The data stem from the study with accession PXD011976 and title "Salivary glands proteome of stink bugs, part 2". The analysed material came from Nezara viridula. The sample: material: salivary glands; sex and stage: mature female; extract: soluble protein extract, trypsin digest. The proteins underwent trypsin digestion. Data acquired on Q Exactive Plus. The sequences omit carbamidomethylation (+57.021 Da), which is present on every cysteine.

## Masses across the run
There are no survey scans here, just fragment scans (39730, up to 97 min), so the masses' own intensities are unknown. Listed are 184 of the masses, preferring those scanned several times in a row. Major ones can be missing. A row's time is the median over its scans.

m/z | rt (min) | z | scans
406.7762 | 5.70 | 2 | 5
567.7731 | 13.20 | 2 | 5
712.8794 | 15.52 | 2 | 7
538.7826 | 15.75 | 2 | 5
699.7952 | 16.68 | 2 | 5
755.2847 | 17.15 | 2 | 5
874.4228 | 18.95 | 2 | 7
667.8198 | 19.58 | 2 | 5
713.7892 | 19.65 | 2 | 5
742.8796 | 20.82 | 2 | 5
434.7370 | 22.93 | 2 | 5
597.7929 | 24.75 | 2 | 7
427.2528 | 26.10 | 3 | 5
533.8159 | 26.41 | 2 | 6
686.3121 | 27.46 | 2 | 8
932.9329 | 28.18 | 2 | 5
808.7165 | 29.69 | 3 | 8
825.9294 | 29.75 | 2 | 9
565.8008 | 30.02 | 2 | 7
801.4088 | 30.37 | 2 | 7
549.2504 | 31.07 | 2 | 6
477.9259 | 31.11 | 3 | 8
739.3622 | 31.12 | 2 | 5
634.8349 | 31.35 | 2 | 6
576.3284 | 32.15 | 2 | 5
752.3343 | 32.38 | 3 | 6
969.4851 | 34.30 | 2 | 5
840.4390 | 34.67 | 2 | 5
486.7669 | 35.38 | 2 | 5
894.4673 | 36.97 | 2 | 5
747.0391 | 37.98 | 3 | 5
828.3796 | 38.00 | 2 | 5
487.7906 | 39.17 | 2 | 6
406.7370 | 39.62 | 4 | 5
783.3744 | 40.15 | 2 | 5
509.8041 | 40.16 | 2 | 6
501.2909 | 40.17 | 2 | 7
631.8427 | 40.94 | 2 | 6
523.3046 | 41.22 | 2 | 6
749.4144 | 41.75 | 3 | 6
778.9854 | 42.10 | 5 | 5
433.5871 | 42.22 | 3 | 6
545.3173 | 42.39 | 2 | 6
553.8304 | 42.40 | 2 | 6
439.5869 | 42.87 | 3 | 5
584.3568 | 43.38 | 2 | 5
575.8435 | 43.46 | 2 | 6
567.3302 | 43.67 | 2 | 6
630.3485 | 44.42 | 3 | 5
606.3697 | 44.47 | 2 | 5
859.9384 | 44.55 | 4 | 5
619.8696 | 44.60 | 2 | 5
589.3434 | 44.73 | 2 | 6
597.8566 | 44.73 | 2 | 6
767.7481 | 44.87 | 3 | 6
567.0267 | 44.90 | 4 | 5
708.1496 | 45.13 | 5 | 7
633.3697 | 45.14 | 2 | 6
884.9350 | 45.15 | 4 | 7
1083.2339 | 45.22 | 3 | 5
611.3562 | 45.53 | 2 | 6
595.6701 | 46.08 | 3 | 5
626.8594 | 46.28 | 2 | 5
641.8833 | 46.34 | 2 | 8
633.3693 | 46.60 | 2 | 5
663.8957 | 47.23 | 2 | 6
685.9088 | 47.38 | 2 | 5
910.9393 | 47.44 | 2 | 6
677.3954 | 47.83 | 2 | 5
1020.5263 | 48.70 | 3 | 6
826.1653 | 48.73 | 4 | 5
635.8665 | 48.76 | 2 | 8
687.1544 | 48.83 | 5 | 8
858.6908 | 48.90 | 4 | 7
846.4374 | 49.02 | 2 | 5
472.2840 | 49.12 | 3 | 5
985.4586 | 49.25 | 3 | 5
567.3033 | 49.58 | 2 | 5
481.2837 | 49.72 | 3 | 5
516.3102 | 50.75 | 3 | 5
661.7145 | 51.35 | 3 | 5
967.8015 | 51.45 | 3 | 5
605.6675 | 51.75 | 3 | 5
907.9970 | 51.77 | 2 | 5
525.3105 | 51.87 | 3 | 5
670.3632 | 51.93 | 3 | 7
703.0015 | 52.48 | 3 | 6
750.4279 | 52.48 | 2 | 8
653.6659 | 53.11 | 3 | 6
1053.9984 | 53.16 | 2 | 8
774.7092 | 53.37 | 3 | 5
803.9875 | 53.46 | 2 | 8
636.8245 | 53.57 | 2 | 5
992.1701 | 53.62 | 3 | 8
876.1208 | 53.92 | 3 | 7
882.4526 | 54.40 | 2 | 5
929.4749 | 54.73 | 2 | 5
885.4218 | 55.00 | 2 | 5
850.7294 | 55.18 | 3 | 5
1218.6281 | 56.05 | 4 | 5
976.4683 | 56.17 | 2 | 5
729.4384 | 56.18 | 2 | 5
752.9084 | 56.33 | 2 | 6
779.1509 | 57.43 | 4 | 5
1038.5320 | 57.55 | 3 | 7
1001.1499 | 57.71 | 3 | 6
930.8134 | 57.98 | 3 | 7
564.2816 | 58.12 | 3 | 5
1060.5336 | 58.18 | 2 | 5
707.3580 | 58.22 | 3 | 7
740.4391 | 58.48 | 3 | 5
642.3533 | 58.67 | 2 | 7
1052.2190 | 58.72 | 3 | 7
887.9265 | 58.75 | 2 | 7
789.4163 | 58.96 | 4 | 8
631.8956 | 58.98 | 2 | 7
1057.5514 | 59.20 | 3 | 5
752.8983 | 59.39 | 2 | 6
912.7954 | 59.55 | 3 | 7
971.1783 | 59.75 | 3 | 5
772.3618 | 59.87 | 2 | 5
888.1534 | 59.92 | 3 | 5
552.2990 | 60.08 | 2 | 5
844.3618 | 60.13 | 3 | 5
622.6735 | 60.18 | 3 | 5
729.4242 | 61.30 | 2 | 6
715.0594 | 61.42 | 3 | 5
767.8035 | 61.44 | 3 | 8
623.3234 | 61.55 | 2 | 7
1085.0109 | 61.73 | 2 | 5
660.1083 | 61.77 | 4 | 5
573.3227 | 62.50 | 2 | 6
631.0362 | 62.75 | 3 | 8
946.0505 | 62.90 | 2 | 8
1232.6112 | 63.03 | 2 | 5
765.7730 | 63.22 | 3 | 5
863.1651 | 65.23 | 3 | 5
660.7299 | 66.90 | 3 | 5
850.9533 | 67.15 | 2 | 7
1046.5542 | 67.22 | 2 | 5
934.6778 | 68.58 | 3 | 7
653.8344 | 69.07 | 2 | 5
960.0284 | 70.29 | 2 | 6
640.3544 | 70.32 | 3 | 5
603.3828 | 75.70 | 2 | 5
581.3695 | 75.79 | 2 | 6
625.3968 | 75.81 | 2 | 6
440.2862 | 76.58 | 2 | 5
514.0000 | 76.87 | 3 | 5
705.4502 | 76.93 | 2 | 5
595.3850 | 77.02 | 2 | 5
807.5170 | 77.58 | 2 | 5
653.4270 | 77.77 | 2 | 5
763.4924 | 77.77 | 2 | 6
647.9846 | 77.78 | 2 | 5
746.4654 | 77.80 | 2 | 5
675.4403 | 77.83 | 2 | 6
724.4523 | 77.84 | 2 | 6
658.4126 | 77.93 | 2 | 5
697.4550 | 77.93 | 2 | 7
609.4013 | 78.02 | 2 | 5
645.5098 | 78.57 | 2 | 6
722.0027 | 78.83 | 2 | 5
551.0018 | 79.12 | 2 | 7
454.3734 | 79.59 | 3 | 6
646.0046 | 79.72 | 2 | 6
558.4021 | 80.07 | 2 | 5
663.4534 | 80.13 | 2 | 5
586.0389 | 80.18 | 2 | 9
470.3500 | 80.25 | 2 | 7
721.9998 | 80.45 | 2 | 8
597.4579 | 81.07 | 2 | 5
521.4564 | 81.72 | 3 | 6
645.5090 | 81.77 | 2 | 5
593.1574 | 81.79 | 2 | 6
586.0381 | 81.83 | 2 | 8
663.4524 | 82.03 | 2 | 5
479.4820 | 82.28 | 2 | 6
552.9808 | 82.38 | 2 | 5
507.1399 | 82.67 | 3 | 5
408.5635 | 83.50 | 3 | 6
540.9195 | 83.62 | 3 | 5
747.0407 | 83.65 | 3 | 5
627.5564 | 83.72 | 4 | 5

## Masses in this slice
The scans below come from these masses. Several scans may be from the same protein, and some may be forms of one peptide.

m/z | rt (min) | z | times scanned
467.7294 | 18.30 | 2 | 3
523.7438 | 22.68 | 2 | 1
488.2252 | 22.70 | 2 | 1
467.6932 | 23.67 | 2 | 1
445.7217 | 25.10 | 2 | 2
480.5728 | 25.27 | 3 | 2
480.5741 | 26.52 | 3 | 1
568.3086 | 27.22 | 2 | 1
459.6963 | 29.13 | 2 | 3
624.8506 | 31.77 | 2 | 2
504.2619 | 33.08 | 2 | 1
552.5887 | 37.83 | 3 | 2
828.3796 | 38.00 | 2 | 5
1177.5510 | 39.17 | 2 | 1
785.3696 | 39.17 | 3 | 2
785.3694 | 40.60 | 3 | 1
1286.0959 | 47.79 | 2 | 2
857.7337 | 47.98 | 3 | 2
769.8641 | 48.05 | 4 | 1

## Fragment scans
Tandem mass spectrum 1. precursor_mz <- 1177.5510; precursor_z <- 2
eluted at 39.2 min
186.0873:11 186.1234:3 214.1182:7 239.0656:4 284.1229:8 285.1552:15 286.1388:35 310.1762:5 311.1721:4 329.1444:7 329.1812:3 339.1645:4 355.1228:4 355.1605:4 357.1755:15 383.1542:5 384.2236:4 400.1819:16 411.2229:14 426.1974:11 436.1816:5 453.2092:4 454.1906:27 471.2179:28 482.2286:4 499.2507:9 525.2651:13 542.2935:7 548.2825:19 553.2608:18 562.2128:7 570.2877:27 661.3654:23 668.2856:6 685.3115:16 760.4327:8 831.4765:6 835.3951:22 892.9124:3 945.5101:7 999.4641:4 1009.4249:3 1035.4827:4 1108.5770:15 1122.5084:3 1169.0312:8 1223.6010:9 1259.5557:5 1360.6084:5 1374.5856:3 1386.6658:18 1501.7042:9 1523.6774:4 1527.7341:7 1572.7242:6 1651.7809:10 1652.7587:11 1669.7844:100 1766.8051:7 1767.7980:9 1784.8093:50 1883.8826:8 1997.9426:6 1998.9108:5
Interpreted peaks:
310.18: y2+ +YK
411.22: y3+ +T
548.28: y4+ +H
661.37: y5+ +L
760.43: y6+ +V
831.48: y7+ +A
945.51: y8+ +N
1108.58: y9+ +Y
1223.60: y10+ +D
1386.67: y11+ +Y
1501.70: y12+ +D
1572.72: y13+ +A
1669.78: y14+ +P
835.40: y14++
1784.81: y15+ +D
892.91: y15++
1883.88: y16+ +V
1997.94: y17+ +N
999.46: y17++
286.14: b3+ +ADV
357.18: b4+ +A
471.22: b5+ +N
570.29: b6+ +V
685.31: b7+ +D
1651.78: y14-H2O+
1652.76: y14-NH3+
1766.81: y15-H2O+
1767.80: y15-NH3+
339.16: b4-H2O+
453.21: b5-H2O+
454.19: b5-NH3+
553.26: b6-NH3+
668.29: b7-NH3+
329.18: a4+
542.29: a6+
1169.03: precursor-NH3++
186.09: internal-AN
186.12: internal-NV-CO
214.12: internal-NV
284.12: internal-DPA
285.16: internal-VAN
329.14: internal-NVD
384.22: internal-VANV
400.18: internal-DVAN
426.20: internal-NVDP
562.21: internal-PADYD
Best hit: ADVANVDPADYDYNAVLHTYK (99%)
Protein: Uncharacterized protein (NEZAVI_LOCUS6972, A0A9P0H7W1)

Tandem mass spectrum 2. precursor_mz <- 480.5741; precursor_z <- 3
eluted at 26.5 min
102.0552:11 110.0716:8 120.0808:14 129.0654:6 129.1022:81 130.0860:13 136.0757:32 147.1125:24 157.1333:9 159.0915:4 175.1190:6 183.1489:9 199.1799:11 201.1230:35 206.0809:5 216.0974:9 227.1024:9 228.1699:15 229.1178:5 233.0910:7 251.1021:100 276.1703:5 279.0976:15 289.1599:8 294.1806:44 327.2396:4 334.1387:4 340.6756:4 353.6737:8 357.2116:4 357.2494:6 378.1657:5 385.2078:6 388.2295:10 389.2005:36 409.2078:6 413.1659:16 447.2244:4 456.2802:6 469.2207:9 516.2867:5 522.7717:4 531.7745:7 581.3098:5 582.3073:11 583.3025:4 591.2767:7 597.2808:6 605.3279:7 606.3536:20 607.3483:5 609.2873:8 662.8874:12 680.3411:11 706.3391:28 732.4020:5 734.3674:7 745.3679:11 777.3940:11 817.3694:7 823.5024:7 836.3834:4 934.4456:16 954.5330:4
Interpreted peaks:
147.11: y1+ +K
294.18: y2+ +F
409.21: y3+ +D
609.29: y5+ +EA
706.34: y6+ +P
353.67: y6++
934.45: y8+ +VE
531.77: y9++ +K
581.31: y10++ +V
279.10: b2+ +DY
378.17: b3+ +V
605.33: b5+ +KV
734.37: b6+ +E
129.10: y1-H2O+
130.09: y1-NH3+
276.17: y2-H2O+
591.28: y5-H2O+
817.37: y7-H2O+
522.77: y9-H2O++
251.10: a2+
201.12: internal-VE-CO
227.10: internal-EP
228.17: internal-VK
229.12: internal-VE
327.24: internal-VKV
334.14: internal-ADF
357.21: internal-KVE
413.17: internal-PEAD
456.28: internal-VKVE
102.06: E immonium
120.08: F immonium
136.08: Y immonium
Best hit: DYVKVEPEADFK (99%)
Protein: Uncharacterized protein (NEZAVI_LOCUS6972, A0A9P0H7W1)

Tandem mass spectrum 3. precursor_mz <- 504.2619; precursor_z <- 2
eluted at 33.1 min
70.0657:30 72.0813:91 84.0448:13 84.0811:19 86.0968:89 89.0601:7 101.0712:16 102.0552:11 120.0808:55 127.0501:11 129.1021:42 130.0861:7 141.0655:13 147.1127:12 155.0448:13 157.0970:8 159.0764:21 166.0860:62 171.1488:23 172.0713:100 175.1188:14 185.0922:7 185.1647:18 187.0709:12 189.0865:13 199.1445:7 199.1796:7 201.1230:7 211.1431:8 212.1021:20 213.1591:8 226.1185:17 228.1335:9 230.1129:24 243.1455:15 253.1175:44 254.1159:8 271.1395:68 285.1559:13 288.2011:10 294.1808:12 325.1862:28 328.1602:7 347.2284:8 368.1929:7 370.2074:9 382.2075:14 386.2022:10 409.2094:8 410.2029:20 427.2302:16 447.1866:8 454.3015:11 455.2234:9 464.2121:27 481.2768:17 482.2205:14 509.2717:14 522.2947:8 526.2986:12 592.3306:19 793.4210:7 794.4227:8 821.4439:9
Interpreted peaks:
166.09: y1+ +F
253.12: y2+ +S
482.22: y4+ +QT
172.07: b2+ +GN
271.14: b3+ +V
370.21: b4+ +V
427.23: b5+ +G
526.30: b6+ +V
464.21: y4-H2O+
155.04: b2-NH3+
254.12: b3-NH3+
410.20: b5-NH3+
509.27: b6-NH3+
243.15: a3+
129.10: internal-VG-CO
157.10: internal-VG
171.15: internal-VV-CO
189.09: internal-TS
199.14: internal-VV
212.10: internal-QT-H2O
228.13: internal-VQ
230.11: internal-QT
285.16: internal-GVQ
386.20: internal-GVQT
72.08: V immonium
84.04: Q-NH3 immonium
101.07: Q immonium
120.08: F immonium
Best hit: GNVVGVQTSF (99%)
Protein: Uncharacterized protein (NEZAVI_LOCUS6972, A0A9P0H7W1)

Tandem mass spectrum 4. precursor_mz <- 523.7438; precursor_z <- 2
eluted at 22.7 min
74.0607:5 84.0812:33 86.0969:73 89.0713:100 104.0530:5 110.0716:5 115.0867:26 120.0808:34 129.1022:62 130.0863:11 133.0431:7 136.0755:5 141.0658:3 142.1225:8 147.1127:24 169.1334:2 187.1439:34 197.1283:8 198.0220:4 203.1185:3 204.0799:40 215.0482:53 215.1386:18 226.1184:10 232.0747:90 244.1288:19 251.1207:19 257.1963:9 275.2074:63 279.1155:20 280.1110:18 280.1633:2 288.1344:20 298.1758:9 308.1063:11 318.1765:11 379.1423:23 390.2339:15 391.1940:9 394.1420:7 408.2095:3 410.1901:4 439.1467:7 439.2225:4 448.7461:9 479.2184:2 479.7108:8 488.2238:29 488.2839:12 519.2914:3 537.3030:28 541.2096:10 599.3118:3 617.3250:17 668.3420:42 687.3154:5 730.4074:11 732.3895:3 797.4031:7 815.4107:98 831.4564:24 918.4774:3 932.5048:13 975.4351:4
Interpreted peaks:
147.11: y1+ +K
275.21: y2+ +K
390.23: y3+ +D
537.30: y4+ +F
668.34: y5+ +M
815.41: y6+ +F
408.21: y6++
975.44: y7+ +C
488.22: y7++
232.07: b2+ +AC
379.14: b3+ +F
129.10: y1-H2O+
130.09: y1-NH3+
257.20: y2-H2O+
519.29: y4-H2O+
797.40: y6-H2O+
479.22: y7-H2O++
479.71: y7-NH3++
204.08: a2+
244.13: internal-DK
251.12: internal-FM-CO
279.12: internal-FM
280.11: internal-CF-CO
308.11: internal-CF
391.19: internal-FDK
394.14: internal-MFD
439.15: internal-CFM
541.21: internal-FMFD
84.08: K-NH3 immonium
104.05: M immonium
120.08: F immonium
133.04: C(cam) immonium
Best hit: ACFMFDKK (99%)
Protein: Uncharacterized protein (NEZAVI_LOCUS6972, A0A9P0H7W1)
Another precursor seems to contribute: ITTIEGIGNK (2+), giving b2+ 215.14, y3+ 318.18, y5+ 488.28, y6+ 617.33, y7+ 730.41, y8+ 831.46, y9+ 932.50

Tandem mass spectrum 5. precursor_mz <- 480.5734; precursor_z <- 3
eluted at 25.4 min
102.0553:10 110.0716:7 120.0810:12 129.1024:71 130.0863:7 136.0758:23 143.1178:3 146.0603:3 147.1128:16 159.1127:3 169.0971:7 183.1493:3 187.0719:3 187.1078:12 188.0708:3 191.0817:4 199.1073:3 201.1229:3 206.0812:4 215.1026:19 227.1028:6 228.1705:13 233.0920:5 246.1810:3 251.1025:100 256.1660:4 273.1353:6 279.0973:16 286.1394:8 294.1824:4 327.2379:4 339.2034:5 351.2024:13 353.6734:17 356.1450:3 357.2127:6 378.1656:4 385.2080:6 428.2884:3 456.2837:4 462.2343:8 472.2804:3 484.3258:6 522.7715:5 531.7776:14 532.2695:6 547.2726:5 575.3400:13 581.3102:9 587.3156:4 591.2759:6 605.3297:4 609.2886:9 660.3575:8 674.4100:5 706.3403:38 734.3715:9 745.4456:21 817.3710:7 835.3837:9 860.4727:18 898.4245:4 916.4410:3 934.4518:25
The same precursor as scan 2. Recurring here: that scan's y1+, y2+, y5+, y6+, y6++, y8+, y9++ and y10++.
Interpreted peaks:
147.11: y1+ +K
294.18: y2+ +F
609.29: y5+ +EAD
706.34: y6+ +P
353.67: y6++
835.38: y7+ +E
934.45: y8+ +V
531.78: y9++ +K
581.31: y10++ +V
279.10: b2+ +DY
378.17: b3+ +V
605.33: b5+ +KV
734.37: b6+ +E
129.10: y1-H2O+
130.09: y1-NH3+
462.23: y4-H2O+
591.28: y5-H2O+
817.37: y7-H2O+
916.44: y8-H2O+
522.77: y9-H2O++
587.32: b5-H2O+
251.10: a2+
187.07: internal-AD
199.11: internal-EP-CO
227.10: internal-EP
228.17: internal-VK
327.24: internal-VKV
339.20: internal-KVE-H2O
356.15: internal-EPE
357.21: internal-KVE
456.28: internal-VKVE
102.06: E immonium
120.08: F immonium
136.08: Y immonium
Best hit: DYVKVEPEADFK (99%)
Protein: Uncharacterized protein (NEZAVI_LOCUS6972, A0A9P0H7W1)

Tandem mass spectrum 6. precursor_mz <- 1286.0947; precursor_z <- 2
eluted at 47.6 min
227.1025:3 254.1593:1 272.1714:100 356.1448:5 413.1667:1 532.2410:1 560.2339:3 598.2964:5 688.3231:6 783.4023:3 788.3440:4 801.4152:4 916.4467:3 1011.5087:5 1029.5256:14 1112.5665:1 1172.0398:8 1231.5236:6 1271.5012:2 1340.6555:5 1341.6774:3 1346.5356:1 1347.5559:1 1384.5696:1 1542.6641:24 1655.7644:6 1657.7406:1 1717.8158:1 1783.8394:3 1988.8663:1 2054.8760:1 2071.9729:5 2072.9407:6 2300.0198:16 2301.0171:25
Interpreted peaks:
272.17: y2+ +PR
598.30: y5+ +PND
1231.52: y9+
1346.54: y10+ +D
1542.66: y12+ +PV
1655.76: y13+ +L
1783.84: y14+ +K
1172.04: y19++
788.34: b7+
916.45: b8+ +K
1029.53: b9+ +L
1340.66: b12+ +PVD
2300.02: b19+
254.16: y2-H2O+
1011.51: b9-H2O+
227.10: internal-EP
356.14: internal-EPE
413.17: internal-PEAD
560.23: internal-PEADF
2301.02: b19+ iso1
Best hit: VEPEADFKLPVDFYCYPNDPR (90%)
Protein: Uncharacterized protein (NEZAVI_LOCUS6972, A0A9P0H7W1)

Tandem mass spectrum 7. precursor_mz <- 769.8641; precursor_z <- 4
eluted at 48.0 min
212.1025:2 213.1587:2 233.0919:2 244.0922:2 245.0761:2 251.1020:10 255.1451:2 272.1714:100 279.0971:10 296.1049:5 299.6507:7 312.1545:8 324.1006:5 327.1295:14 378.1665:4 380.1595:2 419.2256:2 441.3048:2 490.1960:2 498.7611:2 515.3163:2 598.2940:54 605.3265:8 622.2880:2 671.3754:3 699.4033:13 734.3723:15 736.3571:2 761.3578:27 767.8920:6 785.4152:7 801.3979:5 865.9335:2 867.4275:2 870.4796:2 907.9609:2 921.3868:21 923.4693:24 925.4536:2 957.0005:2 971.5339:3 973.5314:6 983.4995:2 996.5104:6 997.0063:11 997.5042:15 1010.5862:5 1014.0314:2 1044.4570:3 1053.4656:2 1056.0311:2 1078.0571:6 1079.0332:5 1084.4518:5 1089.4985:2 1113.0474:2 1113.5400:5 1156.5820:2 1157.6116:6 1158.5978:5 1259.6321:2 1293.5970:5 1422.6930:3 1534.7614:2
Compared with scan 6, the neutral mass is about 505.25 Da heavier. The peaks in common include scan 6's y2+ and y5+. Moved by the same mass: that scan's b7+ to 1293.60 (b11+ here).
Interpreted peaks:
272.17: y2+ +PR
598.29: y5+ +PND
299.65: y5++
761.36: y6+ +Y
921.39: y7+ +C
1084.45: y8+ +Y
279.10: b2+ +DY
378.17: b3+ +V
605.33: b5+ +KV
734.37: b6+ +E
1293.60: b11+
767.89: b13++ +KL
923.47: b16++ +PVD
997.01: b17++ +F
255.15: y2-NH3+
251.10: a2+
212.10: internal-PN
296.10: internal-YC-CO
312.15: internal-PVD
324.10: internal-YC
327.13: internal-PND
490.20: internal-YPND
622.29: internal-PVDFY
997.50: b17++ iso1
Best hit: DYVKVEPEADFKLPVDFYCYPNDPR (99%)
Protein: Uncharacterized protein (NEZAVI_LOCUS6972, A0A9P0H7W1)

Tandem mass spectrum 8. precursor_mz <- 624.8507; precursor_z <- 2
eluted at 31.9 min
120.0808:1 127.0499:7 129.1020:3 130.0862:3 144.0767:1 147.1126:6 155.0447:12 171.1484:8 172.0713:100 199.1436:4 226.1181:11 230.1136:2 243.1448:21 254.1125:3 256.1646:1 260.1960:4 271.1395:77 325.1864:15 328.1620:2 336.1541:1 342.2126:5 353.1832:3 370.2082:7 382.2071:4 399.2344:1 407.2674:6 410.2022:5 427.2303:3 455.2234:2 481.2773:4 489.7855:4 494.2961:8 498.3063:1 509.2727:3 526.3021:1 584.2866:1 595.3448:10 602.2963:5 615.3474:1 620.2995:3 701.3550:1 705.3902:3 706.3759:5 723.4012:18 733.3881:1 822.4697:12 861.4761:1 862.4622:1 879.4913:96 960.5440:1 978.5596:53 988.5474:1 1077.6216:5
Against scan 3, this peptide measures about 241.18 Da heavier. Recurring here: that scan's b2+, b3+, b4+, b5+ and b6+. Shifted by that mass: scan 3's y1+ to 407.27 (y3+ here), y2+ to 494.30 (y4+ here), y4+ to 723.40 (y6+ here).
Interpreted peaks:
147.11: y1+ +K
260.20: y2+ +I
407.27: y3+ +F
494.30: y4+ +S
595.34: y5+ +T
723.40: y6+ +Q
822.47: y7+ +V
879.49: y8+ +G
978.56: y9+ +V
489.79: y9++
1077.62: y10+ +V
172.07: b2+ +GN
271.14: b3+ +V
370.21: b4+ +V
427.23: b5+ +G
526.30: b6+ +V
129.10: y1-H2O+
130.09: y1-NH3+
705.39: y6-H2O+
706.38: y6-NH3+
861.48: y8-H2O+
862.46: y8-NH3+
960.54: y9-H2O+
155.04: b2-NH3+
254.11: b3-NH3+
353.18: b4-NH3+
410.20: b5-NH3+
509.27: b6-NH3+
144.08: a2+
243.14: a3+
342.21: a4+
399.23: a5+
498.31: a6+
171.15: internal-VV-CO
199.14: internal-VV
230.11: internal-QT
256.16: internal-VVG
336.15: internal-TSF
120.08: F immonium
Best hit: GNVVGVQTSFIK (99%)
Protein: Uncharacterized protein (NEZAVI_LOCUS6972, A0A9P0H7W1)

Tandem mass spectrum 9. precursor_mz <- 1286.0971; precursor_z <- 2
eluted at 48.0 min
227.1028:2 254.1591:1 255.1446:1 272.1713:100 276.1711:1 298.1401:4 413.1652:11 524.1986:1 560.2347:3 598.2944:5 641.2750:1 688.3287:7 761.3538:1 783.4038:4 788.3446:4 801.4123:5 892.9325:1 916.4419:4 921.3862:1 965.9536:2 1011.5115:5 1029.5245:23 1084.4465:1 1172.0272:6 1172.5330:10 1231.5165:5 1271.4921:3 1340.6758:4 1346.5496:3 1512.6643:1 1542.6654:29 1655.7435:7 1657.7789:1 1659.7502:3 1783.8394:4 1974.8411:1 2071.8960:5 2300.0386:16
Same precursor as scan 6 and at about the same time. The peaks in common include scan 6's y2+, y5+, y9+, y10+, y12+, y13+, y14+ and y19++.
Interpreted peaks:
272.17: y2+ +PR
598.29: y5+ +PND
761.35: y6+ +Y
921.39: y7+ +C
1084.45: y8+ +Y
1231.52: y9+ +F
1346.55: y10+ +D
1542.67: y12+ +PV
1655.74: y13+ +L
1783.84: y14+ +K
965.95: y15++ +F
1172.03: y19++
641.28: b6+
788.34: b7+ +F
916.44: b8+ +K
1029.52: b9+ +L
1340.68: b12+ +PVD
2300.04: b19+
254.16: y2-H2O+
255.14: y2-NH3+
1011.51: b9-H2O+
227.10: internal-EP
276.17: internal-FK
298.14: internal-PEA
413.17: internal-PEAD
560.23: internal-PEADF
688.33: internal-PEADFK
1172.53: y19++ iso1
Best hit: VEPEADFKLPVDFYCYPNDPR (99%)
Protein: Uncharacterized protein (NEZAVI_LOCUS6972, A0A9P0H7W1)

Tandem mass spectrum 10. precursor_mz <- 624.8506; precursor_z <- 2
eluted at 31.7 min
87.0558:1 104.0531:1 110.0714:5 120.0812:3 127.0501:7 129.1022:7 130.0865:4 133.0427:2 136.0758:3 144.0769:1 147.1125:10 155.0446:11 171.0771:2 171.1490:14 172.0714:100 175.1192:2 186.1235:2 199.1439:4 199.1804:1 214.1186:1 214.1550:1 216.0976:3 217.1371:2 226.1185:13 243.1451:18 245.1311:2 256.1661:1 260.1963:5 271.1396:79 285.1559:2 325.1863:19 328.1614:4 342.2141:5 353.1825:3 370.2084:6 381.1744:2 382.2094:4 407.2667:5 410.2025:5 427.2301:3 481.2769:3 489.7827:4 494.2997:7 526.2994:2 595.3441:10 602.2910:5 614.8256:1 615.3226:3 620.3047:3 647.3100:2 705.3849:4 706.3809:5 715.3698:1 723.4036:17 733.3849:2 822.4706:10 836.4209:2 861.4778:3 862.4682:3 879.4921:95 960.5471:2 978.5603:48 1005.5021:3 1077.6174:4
Same precursor as scan 8 and at about the same time. The peaks in common include scan 8's y3+, y4+, y5+, y6+, y7+, y8+, y9+ and y9++.
Interpreted peaks:
147.11: y1+ +K
260.20: y2+ +I
407.27: y3+ +F
494.30: y4+ +S
595.34: y5+ +T
723.40: y6+ +Q
822.47: y7+ +V
879.49: y8+ +G
978.56: y9+ +V
489.78: y9++
172.07: b2+ +GN
271.14: b3+ +V
370.21: b4+ +V
427.23: b5+ +G
526.30: b6+ +V
129.10: y1-H2O+
130.09: y1-NH3+
705.38: y6-H2O+
706.38: y6-NH3+
861.48: y8-H2O+
862.47: y8-NH3+
960.55: y9-H2O+
155.04: b2-NH3+
353.18: b4-NH3+
410.20: b5-NH3+
144.08: a2+
243.15: a3+
342.21: a4+
171.15: internal-VV-CO
186.12: internal-NV-CO
199.14: internal-VV
214.12: internal-NV
256.17: internal-VVG
285.16: internal-GVQ
87.06: N immonium
120.08: F immonium
Best hit: GNVVGVQTSFIK (99%)
Protein: Uncharacterized protein (NEZAVI_LOCUS6972, A0A9P0H7W1)

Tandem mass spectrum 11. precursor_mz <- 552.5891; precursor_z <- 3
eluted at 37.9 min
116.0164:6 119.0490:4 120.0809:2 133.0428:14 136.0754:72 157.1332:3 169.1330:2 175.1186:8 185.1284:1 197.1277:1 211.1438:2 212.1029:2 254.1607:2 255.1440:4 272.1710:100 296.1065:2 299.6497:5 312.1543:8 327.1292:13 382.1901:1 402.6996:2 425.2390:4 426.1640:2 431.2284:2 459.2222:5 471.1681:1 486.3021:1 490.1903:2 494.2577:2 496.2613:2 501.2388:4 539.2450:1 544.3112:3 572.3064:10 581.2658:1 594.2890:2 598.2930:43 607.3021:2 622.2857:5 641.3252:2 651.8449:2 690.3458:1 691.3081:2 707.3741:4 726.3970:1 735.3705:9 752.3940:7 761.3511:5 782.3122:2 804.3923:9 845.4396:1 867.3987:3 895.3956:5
Against scan 9, this peptide measures about 915.43 Da lighter. Recurring here: scan 9's y2+, y5+ and y6+. Moved by the same mass: that scan's b12+ to 425.24 (b4+ here).
Interpreted peaks:
175.12: y1+ +R
272.17: y2+ +P
501.24: y4+ +ND
598.29: y5+ +P
299.65: y5++
761.35: y6+ +Y
211.14: b2+ +LP
425.24: b4+ +VD
572.31: b5+ +F
735.37: b6+ +Y
895.40: b7+ +C
254.16: y2-H2O+
255.14: y2-NH3+
581.27: y5-NH3+
544.31: a5+
707.37: a6+
867.40: a7+
169.13: internal-PV-CO
197.13: internal-PV
212.10: internal-PN
312.15: internal-PVD
327.13: internal-PND
426.16: internal-DFY
459.22: internal-PVDF
471.17: internal-FYC
490.19: internal-YPND
622.29: internal-PVDFY
782.31: internal-PVDFYC
120.08: F immonium
133.04: C(cam) immonium
136.08: Y immonium
Best hit: LPVDFYCYPNDPR (99%)
Protein: Uncharacterized protein (NEZAVI_LOCUS6972, A0A9P0H7W1)

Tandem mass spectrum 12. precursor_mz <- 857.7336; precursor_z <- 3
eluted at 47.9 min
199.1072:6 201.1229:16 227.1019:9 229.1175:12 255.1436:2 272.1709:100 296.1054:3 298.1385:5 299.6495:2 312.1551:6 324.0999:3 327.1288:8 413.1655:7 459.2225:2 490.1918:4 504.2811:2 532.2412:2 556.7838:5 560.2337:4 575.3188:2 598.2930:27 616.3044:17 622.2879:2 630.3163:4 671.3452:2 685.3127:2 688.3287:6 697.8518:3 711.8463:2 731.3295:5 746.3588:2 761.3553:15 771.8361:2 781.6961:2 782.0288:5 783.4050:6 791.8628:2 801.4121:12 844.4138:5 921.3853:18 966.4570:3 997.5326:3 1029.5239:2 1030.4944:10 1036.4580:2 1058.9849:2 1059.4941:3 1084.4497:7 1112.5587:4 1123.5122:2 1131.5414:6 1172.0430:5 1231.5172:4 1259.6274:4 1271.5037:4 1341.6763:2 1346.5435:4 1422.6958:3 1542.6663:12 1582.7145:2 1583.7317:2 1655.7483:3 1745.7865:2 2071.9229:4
The same neutral mass as scan 9, in a different charge state and at about the same time. Shared peaks include that scan's y6+, y7+, y8+, y9+, y10+, y12+, y13+ and y19++.
Interpreted peaks:
272.17: y2+ +PR
598.29: y5+ +PND
299.65: y5++
761.36: y6+ +Y
921.39: y7+ +C
1084.45: y8+ +Y
1231.52: y9+ +F
1346.54: y10+ +D
1542.67: y12+ +PV
771.84: y12++
1655.75: y13+ +L
1058.98: y17++
1123.51: y18++ +E
1172.04: y19++ +P
781.70: y19+++
229.12: b2+ +VE
1029.52: b9+
255.14: y2-NH3+
201.12: a2+
199.11: internal-EP-CO
227.10: internal-EP
296.11: internal-YC-CO
298.14: internal-PEA
312.16: internal-PVD
324.10: internal-YC
327.13: internal-PND
413.17: internal-PEAD
459.22: internal-PVDF
490.19: internal-YPND
504.28: internal-DFKL
560.23: internal-PEADF
622.29: internal-PVDFY
688.33: internal-PEADFK
782.03: y19+++ iso1
1059.49: y17++ iso1
Best hit: VEPEADFKLPVDFYCYPNDPR (99%)
Protein: Uncharacterized protein (NEZAVI_LOCUS6972, A0A9P0H7W1)
Another precursor seems to contribute: GDSGGPLTWLDPETNR (2+), giving y5+ 616.30, b8+ 685.31, y6+ 731.33, y7+ 844.41, y8+ 1030.49, y9+ 1131.54, y11+ 1341.68

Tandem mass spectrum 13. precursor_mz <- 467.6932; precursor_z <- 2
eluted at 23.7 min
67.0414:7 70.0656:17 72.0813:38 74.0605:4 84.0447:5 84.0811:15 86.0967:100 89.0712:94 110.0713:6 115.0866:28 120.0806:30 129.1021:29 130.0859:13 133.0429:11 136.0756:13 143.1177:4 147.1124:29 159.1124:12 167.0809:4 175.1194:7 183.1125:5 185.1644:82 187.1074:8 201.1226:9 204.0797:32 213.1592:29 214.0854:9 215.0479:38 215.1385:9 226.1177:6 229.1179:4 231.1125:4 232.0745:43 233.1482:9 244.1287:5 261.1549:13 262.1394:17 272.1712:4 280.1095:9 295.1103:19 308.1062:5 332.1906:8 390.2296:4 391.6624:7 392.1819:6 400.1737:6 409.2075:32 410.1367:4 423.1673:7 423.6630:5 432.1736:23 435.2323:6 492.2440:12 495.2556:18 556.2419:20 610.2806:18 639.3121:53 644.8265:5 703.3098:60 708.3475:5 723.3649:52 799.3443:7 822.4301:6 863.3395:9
Against scan 4, this peptide measures about 112.10 Da lighter. The peaks in common include scan 4's b2+ and y1+. Shifted by that mass, divided by the ion's charge: scan 4's y5+ to 556.24 (y4+ here), y6+ to 703.31 (y5+ here), y7+ to 863.34 (y6+ here), y7++ to 432.17 (y6++ here).
Interpreted peaks:
147.11: y1+ +K
262.14: y2+ +D
409.21: y3+ +F
556.24: y4+ +M(ox)
703.31: y5+ +F
863.34: y6+ +C
432.17: y6++
232.07: b2+ +AC
129.10: y1-H2O+
130.09: y1-NH3+
244.13: y2-H2O+
392.18: y3-NH3+
492.24: y4-CH4SO+
639.31: y5-CH4SO+
799.34: y6-CH4SO+
400.17: y6-CH4SO++
423.17: y6-H2O++
423.66: y6-NH3++
204.08: a2+
410.14: internal-M(ox)FD
84.08: K-NH3 immonium
120.08: F immonium
133.04: C(cam) immonium
Best hit: ACFM(ox)FDK (99%)
Protein: Uncharacterized protein (NEZAVI_LOCUS6972, A0A9P0H7W1)
Another precursor seems to contribute: LVIDYANK (2+), giving b2+ 213.16, y2+ 261.15, y3+ 332.19, y4+ 495.26, y5+ 610.28, y6+ 723.36, y7+ 822.43

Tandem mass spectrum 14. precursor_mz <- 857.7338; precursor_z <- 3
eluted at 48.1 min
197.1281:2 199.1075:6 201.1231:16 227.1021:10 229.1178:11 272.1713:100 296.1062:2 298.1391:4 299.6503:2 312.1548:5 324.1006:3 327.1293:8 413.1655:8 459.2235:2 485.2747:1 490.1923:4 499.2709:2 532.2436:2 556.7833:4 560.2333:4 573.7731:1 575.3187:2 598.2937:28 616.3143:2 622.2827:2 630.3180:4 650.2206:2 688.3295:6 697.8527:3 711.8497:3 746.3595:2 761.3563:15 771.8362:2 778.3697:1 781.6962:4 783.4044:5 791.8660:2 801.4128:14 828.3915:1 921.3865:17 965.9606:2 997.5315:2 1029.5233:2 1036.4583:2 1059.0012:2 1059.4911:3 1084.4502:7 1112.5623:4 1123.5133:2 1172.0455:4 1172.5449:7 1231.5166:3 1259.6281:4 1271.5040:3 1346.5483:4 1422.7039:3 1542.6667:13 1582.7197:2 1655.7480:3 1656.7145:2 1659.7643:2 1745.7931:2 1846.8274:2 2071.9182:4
The same neutral mass as scan 9, at another charge and at about the same time. Recurring here: scan 9's y7+, y8+, y9+, y10+, y12+, y13+, y15++ and y19++.
Interpreted peaks:
272.17: y2+ +PR
598.29: y5+ +PND
299.65: y5++
761.36: y6+ +Y
921.39: y7+ +C
1084.45: y8+ +Y
1231.52: y9+ +F
1346.55: y10+ +D
1542.67: y12+ +PV
771.84: y12++
1655.75: y13+ +L
965.96: y15++ +FK
1059.00: y17++ +AD
1123.51: y18++ +E
1172.05: y19++ +P
781.70: y19+++
229.12: b2+ +VE
1029.52: b9+
201.12: a2+
197.13: internal-PV
199.11: internal-EP-CO
227.10: internal-EP
296.11: internal-YC-CO
298.14: internal-PEA
312.15: internal-PVD
324.10: internal-YC
327.13: internal-PND
413.17: internal-PEAD
459.22: internal-PVDF
490.19: internal-YPND
560.23: internal-PEADF
622.28: internal-PVDFY
688.33: internal-PEADFK
1172.54: y19++ iso1
Best hit: VEPEADFKLPVDFYCYPNDPR (99%)
Protein: Uncharacterized protein (NEZAVI_LOCUS6972, A0A9P0H7W1)

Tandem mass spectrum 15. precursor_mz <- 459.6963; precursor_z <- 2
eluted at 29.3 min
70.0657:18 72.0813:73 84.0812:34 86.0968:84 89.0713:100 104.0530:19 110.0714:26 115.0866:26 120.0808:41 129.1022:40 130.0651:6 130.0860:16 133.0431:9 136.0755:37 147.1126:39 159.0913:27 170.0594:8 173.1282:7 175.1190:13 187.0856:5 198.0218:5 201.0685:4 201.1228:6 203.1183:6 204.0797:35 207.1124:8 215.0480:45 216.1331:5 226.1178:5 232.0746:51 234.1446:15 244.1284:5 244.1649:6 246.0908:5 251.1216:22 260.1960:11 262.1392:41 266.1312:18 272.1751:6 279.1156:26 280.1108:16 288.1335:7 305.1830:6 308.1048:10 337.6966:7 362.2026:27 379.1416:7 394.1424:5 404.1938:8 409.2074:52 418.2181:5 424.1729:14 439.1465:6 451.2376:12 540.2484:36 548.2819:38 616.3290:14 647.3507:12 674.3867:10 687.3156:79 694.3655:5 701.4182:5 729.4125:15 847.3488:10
Compared with scan 13, this peptide measures about 15.99 Da lighter. The peaks in common include that scan's b2+, y1+, y2+ and y3+. Shifted by that mass, divided by the ion's charge: scan 13's y4+ to 540.25, y5+ to 687.32, y6+ to 847.35, y6++ to 424.17.
Interpreted peaks:
147.11: y1+ +K
262.14: y2+ +D
409.21: y3+ +F
540.25: y4+ +M
687.32: y5+ +F
847.35: y6+ +C
424.17: y6++
232.07: b2+ +AC
379.14: b3+ +F
129.10: y1-H2O+
130.09: y1-NH3+
244.13: y2-H2O+
204.08: a2+
394.14: internal-MFD
439.15: internal-CFM
84.08: K-NH3 immonium
104.05: M immonium
120.08: F immonium
133.04: C(cam) immonium
Best hit: ACFMFDK (99%)
Protein: Uncharacterized protein (NEZAVI_LOCUS6972, A0A9P0H7W1)
Another precursor seems to contribute: KITTDGLVWGASK (3+), giving y2+ 234.14, y3+ 305.18, y4+ 362.20, y5+ 548.28, b6+ 616.33, y6+ 647.35, b7+ 729.41

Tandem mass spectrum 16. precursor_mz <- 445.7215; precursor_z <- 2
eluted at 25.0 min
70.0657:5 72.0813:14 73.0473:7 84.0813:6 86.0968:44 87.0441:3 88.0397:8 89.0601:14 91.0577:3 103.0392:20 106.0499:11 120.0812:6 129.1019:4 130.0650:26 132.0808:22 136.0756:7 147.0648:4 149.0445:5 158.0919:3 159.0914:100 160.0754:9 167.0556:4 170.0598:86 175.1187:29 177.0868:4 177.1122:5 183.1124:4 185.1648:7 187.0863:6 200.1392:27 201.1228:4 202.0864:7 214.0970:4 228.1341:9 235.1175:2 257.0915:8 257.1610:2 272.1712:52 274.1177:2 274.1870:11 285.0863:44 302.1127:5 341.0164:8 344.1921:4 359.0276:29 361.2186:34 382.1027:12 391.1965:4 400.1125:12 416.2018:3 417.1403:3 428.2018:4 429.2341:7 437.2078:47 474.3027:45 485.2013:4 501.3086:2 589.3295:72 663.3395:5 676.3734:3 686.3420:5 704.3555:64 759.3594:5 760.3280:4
Interpreted peaks:
175.12: y1+ +R
274.19: y2+ +V
361.22: y3+ +S
474.30: y4+ +L
589.33: y5+ +D
704.36: y6+ +D
302.11: b2+ +WD
417.14: b3+ +D
158.09: y1-NH3+
257.16: y2-NH3+
344.19: y3-NH3+
686.34: y6-H2O+
274.12: a2+
437.21: precursor-NH3++
183.11: internal-LS-H2O
201.12: internal-LS
72.08: V immonium
86.10: L/I immonium
88.04: D immonium
159.09: W immonium
Best hit: WDDLSVR (99%)
Protein: Uncharacterized protein (NEZAVI_LOCUS6972, A0A9P0H7W1)

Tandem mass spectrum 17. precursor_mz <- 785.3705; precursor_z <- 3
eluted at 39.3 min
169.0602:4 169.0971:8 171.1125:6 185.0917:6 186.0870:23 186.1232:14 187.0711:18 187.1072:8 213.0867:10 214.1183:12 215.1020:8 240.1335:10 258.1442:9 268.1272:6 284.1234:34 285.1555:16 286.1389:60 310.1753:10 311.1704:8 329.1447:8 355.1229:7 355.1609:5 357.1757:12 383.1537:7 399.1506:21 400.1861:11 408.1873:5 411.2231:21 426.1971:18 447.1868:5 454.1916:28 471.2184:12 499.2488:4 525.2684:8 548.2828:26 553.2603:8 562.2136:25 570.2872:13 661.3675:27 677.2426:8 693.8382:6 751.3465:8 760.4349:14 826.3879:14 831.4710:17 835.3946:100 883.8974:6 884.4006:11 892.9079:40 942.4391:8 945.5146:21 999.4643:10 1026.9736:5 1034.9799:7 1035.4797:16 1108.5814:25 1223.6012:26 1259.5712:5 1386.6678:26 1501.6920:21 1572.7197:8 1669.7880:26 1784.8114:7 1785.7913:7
The same neutral mass as scan 1, in a different charge state and at about the same time. The peaks in common include scan 1's y11+, y12+, y13+, y14+, y14++, y15+, y15++ and y17++.
Interpreted peaks:
310.18: y2+ +YK
411.22: y3+ +T
548.28: y4+ +H
661.37: y5+ +L
760.43: y6+ +V
831.47: y7+ +A
945.51: y8+ +N
1108.58: y9+ +Y
1223.60: y10+ +D
1386.67: y11+ +Y
693.84: y11++
1501.69: y12+ +D
751.35: y12++
1572.72: y13+ +A
1669.79: y14+ +P
835.39: y14++
1784.81: y15+ +D
892.91: y15++
942.44: y16++ +V
999.46: y17++ +N
1034.98: y18++ +A
187.07: b2+ +AD
286.14: b3+ +V
357.18: b4+ +A
471.22: b5+ +N
570.29: b6+ +V
826.39: y14-H2O++
883.90: y15-H2O++
884.40: y15-NH3++
169.06: b2-H2O+
268.13: b3-H2O+
454.19: b5-NH3+
553.26: b6-NH3+
258.14: a3+
169.10: internal-PA
171.11: internal-VA
185.09: internal-DP-CO
186.09: internal-AN
186.12: internal-NV-CO
187.11: internal-DV-CO
213.09: internal-DP
214.12: internal-NV
215.10: internal-DV
284.12: internal-DPA
285.16: internal-VAN
329.14: internal-NVD
399.15: internal-DPAD
426.20: internal-NVDP
447.19: internal-PADY
562.21: internal-PADYD
1035.48: y18++ iso1
Best hit: ADVANVDPADYDYNAVLHTYK (99%)
Protein: Uncharacterized protein (NEZAVI_LOCUS6972, A0A9P0H7W1)

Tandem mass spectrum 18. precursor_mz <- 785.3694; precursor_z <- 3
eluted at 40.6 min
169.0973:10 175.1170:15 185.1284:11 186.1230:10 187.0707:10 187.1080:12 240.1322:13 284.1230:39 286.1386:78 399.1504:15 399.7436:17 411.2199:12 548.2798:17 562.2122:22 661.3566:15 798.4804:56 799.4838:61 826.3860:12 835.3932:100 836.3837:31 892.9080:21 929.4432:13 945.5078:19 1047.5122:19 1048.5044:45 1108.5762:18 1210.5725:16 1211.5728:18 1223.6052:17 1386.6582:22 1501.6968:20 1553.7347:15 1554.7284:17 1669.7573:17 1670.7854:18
Same neutral mass as scan 1, in a different charge state. Recurring here: that scan's y8+, y9+, y10+, y11+, y12+, y14+, y14++ and y15++.
Interpreted peaks:
411.22: y3+ +TYK
548.28: y4+ +H
661.36: y5+ +L
945.51: y8+ +NAV
1108.58: y9+ +Y
1223.61: y10+ +D
1386.66: y11+ +Y
1501.70: y12+ +D
1669.76: y14+ +PA
835.39: y14++
892.91: y15++ +D
187.07: b2+ +AD
286.14: b3+ +V
1554.73: y13-H2O+
826.39: y14-H2O++
836.38: b9-NH3+
169.10: internal-PA
284.12: internal-DPA
399.15: internal-DPAD
562.21: internal-PADYD
Best hit: ADVANVDPADYDYNAVLHTYK (99%)
Protein: Uncharacterized protein (NEZAVI_LOCUS6972, A0A9P0H7W1)

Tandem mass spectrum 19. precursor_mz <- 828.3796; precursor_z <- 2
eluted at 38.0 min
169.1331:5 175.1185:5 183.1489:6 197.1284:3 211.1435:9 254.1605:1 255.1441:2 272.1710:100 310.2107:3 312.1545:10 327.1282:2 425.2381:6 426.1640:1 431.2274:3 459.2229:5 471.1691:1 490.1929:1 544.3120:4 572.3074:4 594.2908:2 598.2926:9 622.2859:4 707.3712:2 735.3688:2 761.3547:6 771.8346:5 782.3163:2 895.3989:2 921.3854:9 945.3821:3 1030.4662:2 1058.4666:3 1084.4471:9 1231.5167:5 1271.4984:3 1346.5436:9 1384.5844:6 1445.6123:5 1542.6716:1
The same neutral mass as scan 11, in a different charge state and at about the same time. The peaks in common include that scan's b4+, b5+, b6+, b7+, y1+, y2+, y5+ and y6+.
Interpreted peaks:
175.12: y1+ +R
272.17: y2+ +P
598.29: y5+ +PND
761.35: y6+ +Y
921.39: y7+ +C
1084.45: y8+ +Y
1231.52: y9+ +F
1346.54: y10+ +D
1445.61: y11+ +V
1542.67: y12+ +P
771.83: y12++
211.14: b2+ +LP
310.21: b3+ +V
425.24: b4+ +D
572.31: b5+ +F
735.37: b6+ +Y
895.40: b7+ +C
1058.47: b8+ +Y
1384.58: b11+ +PND
254.16: y2-H2O+
255.14: y2-NH3+
183.15: a2+
544.31: a5+
707.37: a6+
1030.47: a8+
169.13: internal-PV-CO
197.13: internal-PV
312.15: internal-PVD
327.13: internal-PND
426.16: internal-DFY
459.22: internal-PVDF
471.17: internal-FYC
490.19: internal-YPND
622.29: internal-PVDFY
782.32: internal-PVDFYC
Best hit: LPVDFYCYPNDPR (99%)
Protein: Uncharacterized protein (NEZAVI_LOCUS6972, A0A9P0H7W1)

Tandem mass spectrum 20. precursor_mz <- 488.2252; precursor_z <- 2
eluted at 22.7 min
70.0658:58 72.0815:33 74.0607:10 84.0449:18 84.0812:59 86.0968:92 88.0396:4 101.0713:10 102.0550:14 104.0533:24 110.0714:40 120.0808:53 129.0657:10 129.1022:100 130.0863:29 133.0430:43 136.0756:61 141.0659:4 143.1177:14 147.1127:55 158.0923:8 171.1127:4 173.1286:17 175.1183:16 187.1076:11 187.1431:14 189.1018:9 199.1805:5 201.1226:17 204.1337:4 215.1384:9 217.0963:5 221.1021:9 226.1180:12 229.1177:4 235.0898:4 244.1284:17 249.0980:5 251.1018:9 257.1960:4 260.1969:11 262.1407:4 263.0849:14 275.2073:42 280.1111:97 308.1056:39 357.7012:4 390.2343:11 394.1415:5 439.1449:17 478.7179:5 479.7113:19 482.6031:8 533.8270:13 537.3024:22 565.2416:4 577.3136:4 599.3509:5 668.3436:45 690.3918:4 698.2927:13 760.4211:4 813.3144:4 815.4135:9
Compared with scan 4, this peptide measures about 71.04 Da lighter. The peaks in common include scan 4's y1+, y2+, y3+, y4+, y5+ and y6+. Moved by the same mass: that scan's b3+ to 308.11 (b2+ here).
Interpreted peaks:
147.11: y1+ +K
275.21: y2+ +K
390.23: y3+ +D
537.30: y4+ +F
668.34: y5+ +M
815.41: y6+ +F
308.11: b2+ +CF
439.14: b3+ +M
129.10: y1-H2O+
130.09: y1-NH3+
257.20: y2-H2O+
133.04: a1+
280.11: a2+
479.71: precursor-NH3++
394.14: internal-MFD
84.08: K-NH3 immonium
88.04: D immonium
104.05: M immonium
120.08: F immonium
Best hit: CFMFDKK (99%)
Protein: Uncharacterized protein (NEZAVI_LOCUS6972, A0A9P0H7W1)

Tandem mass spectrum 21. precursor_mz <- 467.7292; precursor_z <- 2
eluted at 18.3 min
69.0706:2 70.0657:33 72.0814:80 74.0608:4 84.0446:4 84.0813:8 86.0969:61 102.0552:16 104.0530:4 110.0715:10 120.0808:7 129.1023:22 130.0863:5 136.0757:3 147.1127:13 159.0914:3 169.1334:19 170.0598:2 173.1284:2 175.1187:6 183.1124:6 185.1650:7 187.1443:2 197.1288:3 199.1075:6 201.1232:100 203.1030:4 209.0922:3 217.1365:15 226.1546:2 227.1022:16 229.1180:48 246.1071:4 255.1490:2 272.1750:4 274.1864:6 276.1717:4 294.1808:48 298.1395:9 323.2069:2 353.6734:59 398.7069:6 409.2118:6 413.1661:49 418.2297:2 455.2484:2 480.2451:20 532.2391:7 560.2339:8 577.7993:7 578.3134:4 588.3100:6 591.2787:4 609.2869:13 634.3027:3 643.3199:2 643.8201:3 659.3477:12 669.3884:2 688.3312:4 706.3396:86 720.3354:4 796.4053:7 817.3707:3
Relative to scan 5, the neutral mass is about 505.25 Da lighter. Recurring here: scan 5's y1+, y2+, y5+, y6+ and y6++. Moved by the same mass: that scan's b6+ to 229.12 (b2+ here).
Interpreted peaks:
147.11: y1+ +K
294.18: y2+ +F
409.21: y3+ +D
480.25: y4+ +A
609.29: y5+ +E
706.34: y6+ +P
353.67: y6++
229.12: b2+ +VE
129.10: y1-H2O+
130.09: y1-NH3+
276.17: y2-H2O+
591.28: y5-H2O+
688.33: y6-H2O+
817.37: y7-H2O+
201.12: a2+
199.11: internal-EP-CO
209.09: internal-EP-H2O
227.10: internal-EP
298.14: internal-PEA
413.17: internal-PEAD
560.23: internal-PEADF
70.07: P immonium
72.08: V immonium
84.04: E-H2O immonium
84.08: K-NH3 immonium
102.06: E immonium
120.08: F immonium
Best hit: VEPEADFK (98%)
Protein: Uncharacterized protein (NEZAVI_LOCUS6972, A0A9P0H7W1)

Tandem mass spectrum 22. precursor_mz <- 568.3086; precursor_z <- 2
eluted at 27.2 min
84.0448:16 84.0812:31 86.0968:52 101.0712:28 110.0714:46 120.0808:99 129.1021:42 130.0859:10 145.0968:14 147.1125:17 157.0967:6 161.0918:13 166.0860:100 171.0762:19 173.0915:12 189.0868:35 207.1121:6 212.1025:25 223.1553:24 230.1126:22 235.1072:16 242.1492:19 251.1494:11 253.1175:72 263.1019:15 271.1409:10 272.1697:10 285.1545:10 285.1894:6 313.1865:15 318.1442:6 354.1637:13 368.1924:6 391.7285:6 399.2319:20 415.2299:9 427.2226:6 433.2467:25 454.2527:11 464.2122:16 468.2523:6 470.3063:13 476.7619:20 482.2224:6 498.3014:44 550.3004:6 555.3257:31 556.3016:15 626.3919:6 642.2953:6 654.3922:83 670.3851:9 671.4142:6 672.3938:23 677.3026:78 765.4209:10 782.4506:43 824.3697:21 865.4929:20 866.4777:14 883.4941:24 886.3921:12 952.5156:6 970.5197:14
Against scan 3, this peptide measures about 128.09 Da heavier. Shared peaks include scan 3's y1+, y2+ and y4+. Moved by the same mass: that scan's b3+ to 399.23 (b4+ here), b4+ to 498.30 (b5+ here), b5+ to 555.33 (b6+ here), b6+ to 654.39 (b7+ here).
Interpreted peaks:
166.09: y1+ +F
253.12: y2+ +S
354.16: y3+ +T
482.22: y4+ +Q
399.23: b4+
498.30: b5+ +V
555.33: b6+ +G
654.39: b7+ +V
782.45: b8+ +Q
391.73: b8++
883.49: b9+ +T
970.52: b10+ +S
235.11: y2-H2O+
464.21: y4-H2O+
765.42: b8-NH3+
865.49: b9-H2O+
866.48: b9-NH3+
433.25: b9-H2O++
952.52: b10-H2O+
476.76: b10-H2O++
272.17: a3+
470.31: a5+
626.39: a7+
129.10: internal-VG-CO
157.10: internal-VG
161.09: internal-TS-CO
171.08: internal-TS-H2O
189.09: internal-TS
212.10: internal-QT-H2O
230.11: internal-QT
271.14: internal-GNV
285.15: internal-GVQ
313.19: internal-NVV
84.04: Q-NH3 immonium
84.08: K-NH3 immonium
101.07: Q immonium
120.08: F immonium
Best hit: KGNVVGVQTSF (99%)
Protein: Uncharacterized protein (NEZAVI_LOCUS6972, A0A9P0H7W1)

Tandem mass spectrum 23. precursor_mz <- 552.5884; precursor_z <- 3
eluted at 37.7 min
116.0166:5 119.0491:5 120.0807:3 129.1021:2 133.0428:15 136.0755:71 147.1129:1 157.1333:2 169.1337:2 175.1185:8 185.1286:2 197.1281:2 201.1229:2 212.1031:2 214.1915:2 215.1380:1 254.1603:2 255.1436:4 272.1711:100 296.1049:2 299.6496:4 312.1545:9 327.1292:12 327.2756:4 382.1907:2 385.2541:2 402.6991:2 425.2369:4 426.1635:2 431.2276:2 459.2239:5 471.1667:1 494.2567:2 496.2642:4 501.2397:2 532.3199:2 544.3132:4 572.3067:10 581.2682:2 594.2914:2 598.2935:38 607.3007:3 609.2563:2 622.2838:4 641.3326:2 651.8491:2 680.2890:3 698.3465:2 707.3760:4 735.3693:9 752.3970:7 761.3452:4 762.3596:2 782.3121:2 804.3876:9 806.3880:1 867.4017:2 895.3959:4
The same neutral mass as scan 19, at another charge and at about the same time. The peaks in common include scan 19's b4+, b5+, b6+, b7+, y1+, y2+ and y5+.
Interpreted peaks:
175.12: y1+ +R
272.17: y2+ +P
501.24: y4+ +ND
598.29: y5+ +P
299.65: y5++
425.24: b4+
572.31: b5+ +F
735.37: b6+ +Y
895.40: b7+ +C
254.16: y2-H2O+
255.14: y2-NH3+
581.27: y5-NH3+
544.31: a5+
707.38: a6+
867.40: a7+
169.13: internal-PV-CO
197.13: internal-PV
212.10: internal-PN
312.15: internal-PVD
327.13: internal-PND
426.16: internal-DFY
459.22: internal-PVDF
471.17: internal-FYC
622.28: internal-PVDFY
782.31: internal-PVDFYC
120.08: F immonium
133.04: C(cam) immonium
136.08: Y immonium
Best hit: LPVDFYCYPNDPR (99%)
Protein: Uncharacterized protein (NEZAVI_LOCUS6972, A0A9P0H7W1)

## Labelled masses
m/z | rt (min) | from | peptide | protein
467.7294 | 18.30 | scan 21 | VEPEADFK | Uncharacterized protein (A0A9P0H7W1)
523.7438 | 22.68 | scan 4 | ACFMFDKK | Uncharacterized protein (A0A9P0H7W1)
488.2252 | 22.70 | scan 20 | CFMFDKK | Uncharacterized protein (A0A9P0H7W1)
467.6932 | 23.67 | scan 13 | ACFM(ox)FDK | Uncharacterized protein (A0A9P0H7W1)
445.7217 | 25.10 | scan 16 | WDDLSVR | Uncharacterized protein (A0A9P0H7W1)
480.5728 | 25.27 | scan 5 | DYVKVEPEADFK | Uncharacterized protein (A0A9P0H7W1)
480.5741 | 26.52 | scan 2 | DYVKVEPEADFK | Uncharacterized protein (A0A9P0H7W1)
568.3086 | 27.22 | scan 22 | KGNVVGVQTSF | Uncharacterized protein (A0A9P0H7W1)
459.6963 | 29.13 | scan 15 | ACFMFDK | Uncharacterized protein (A0A9P0H7W1)
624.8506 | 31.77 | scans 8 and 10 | GNVVGVQTSFIK | Uncharacterized protein (A0A9P0H7W1)
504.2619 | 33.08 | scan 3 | GNVVGVQTSF | Uncharacterized protein (A0A9P0H7W1)
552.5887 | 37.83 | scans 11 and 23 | LPVDFYCYPNDPR | Uncharacterized protein (A0A9P0H7W1)
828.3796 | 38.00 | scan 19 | LPVDFYCYPNDPR | Uncharacterized protein (A0A9P0H7W1)
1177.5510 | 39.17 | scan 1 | ADVANVDPADYDYNAVLHTYK | Uncharacterized protein (A0A9P0H7W1)
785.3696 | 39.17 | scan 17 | ADVANVDPADYDYNAVLHTYK | Uncharacterized protein (A0A9P0H7W1)
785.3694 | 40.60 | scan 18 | ADVANVDPADYDYNAVLHTYK | Uncharacterized protein (A0A9P0H7W1)
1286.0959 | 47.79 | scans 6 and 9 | VEPEADFKLPVDFYCYPNDPR | Uncharacterized protein (A0A9P0H7W1)
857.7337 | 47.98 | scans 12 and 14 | VEPEADFKLPVDFYCYPNDPR | Uncharacterized protein (A0A9P0H7W1)
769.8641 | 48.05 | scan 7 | DYVKVEPEADFKLPVDFYCYPNDPR | Uncharacterized protein (A0A9P0H7W1)

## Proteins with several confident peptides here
- Scans 1, 2, 3, 4, 5, 6, 7, 8, 9, 10, 11, 12, 13, 14, 15, 16, 17, 18, 19, 20, 21, 22 and 23: 13 peptides of Uncharacterized protein (NEZAVI_LOCUS6972, A0A9P0H7W1). These scans cover residues 27-33 and 56-121 of its 301 residues.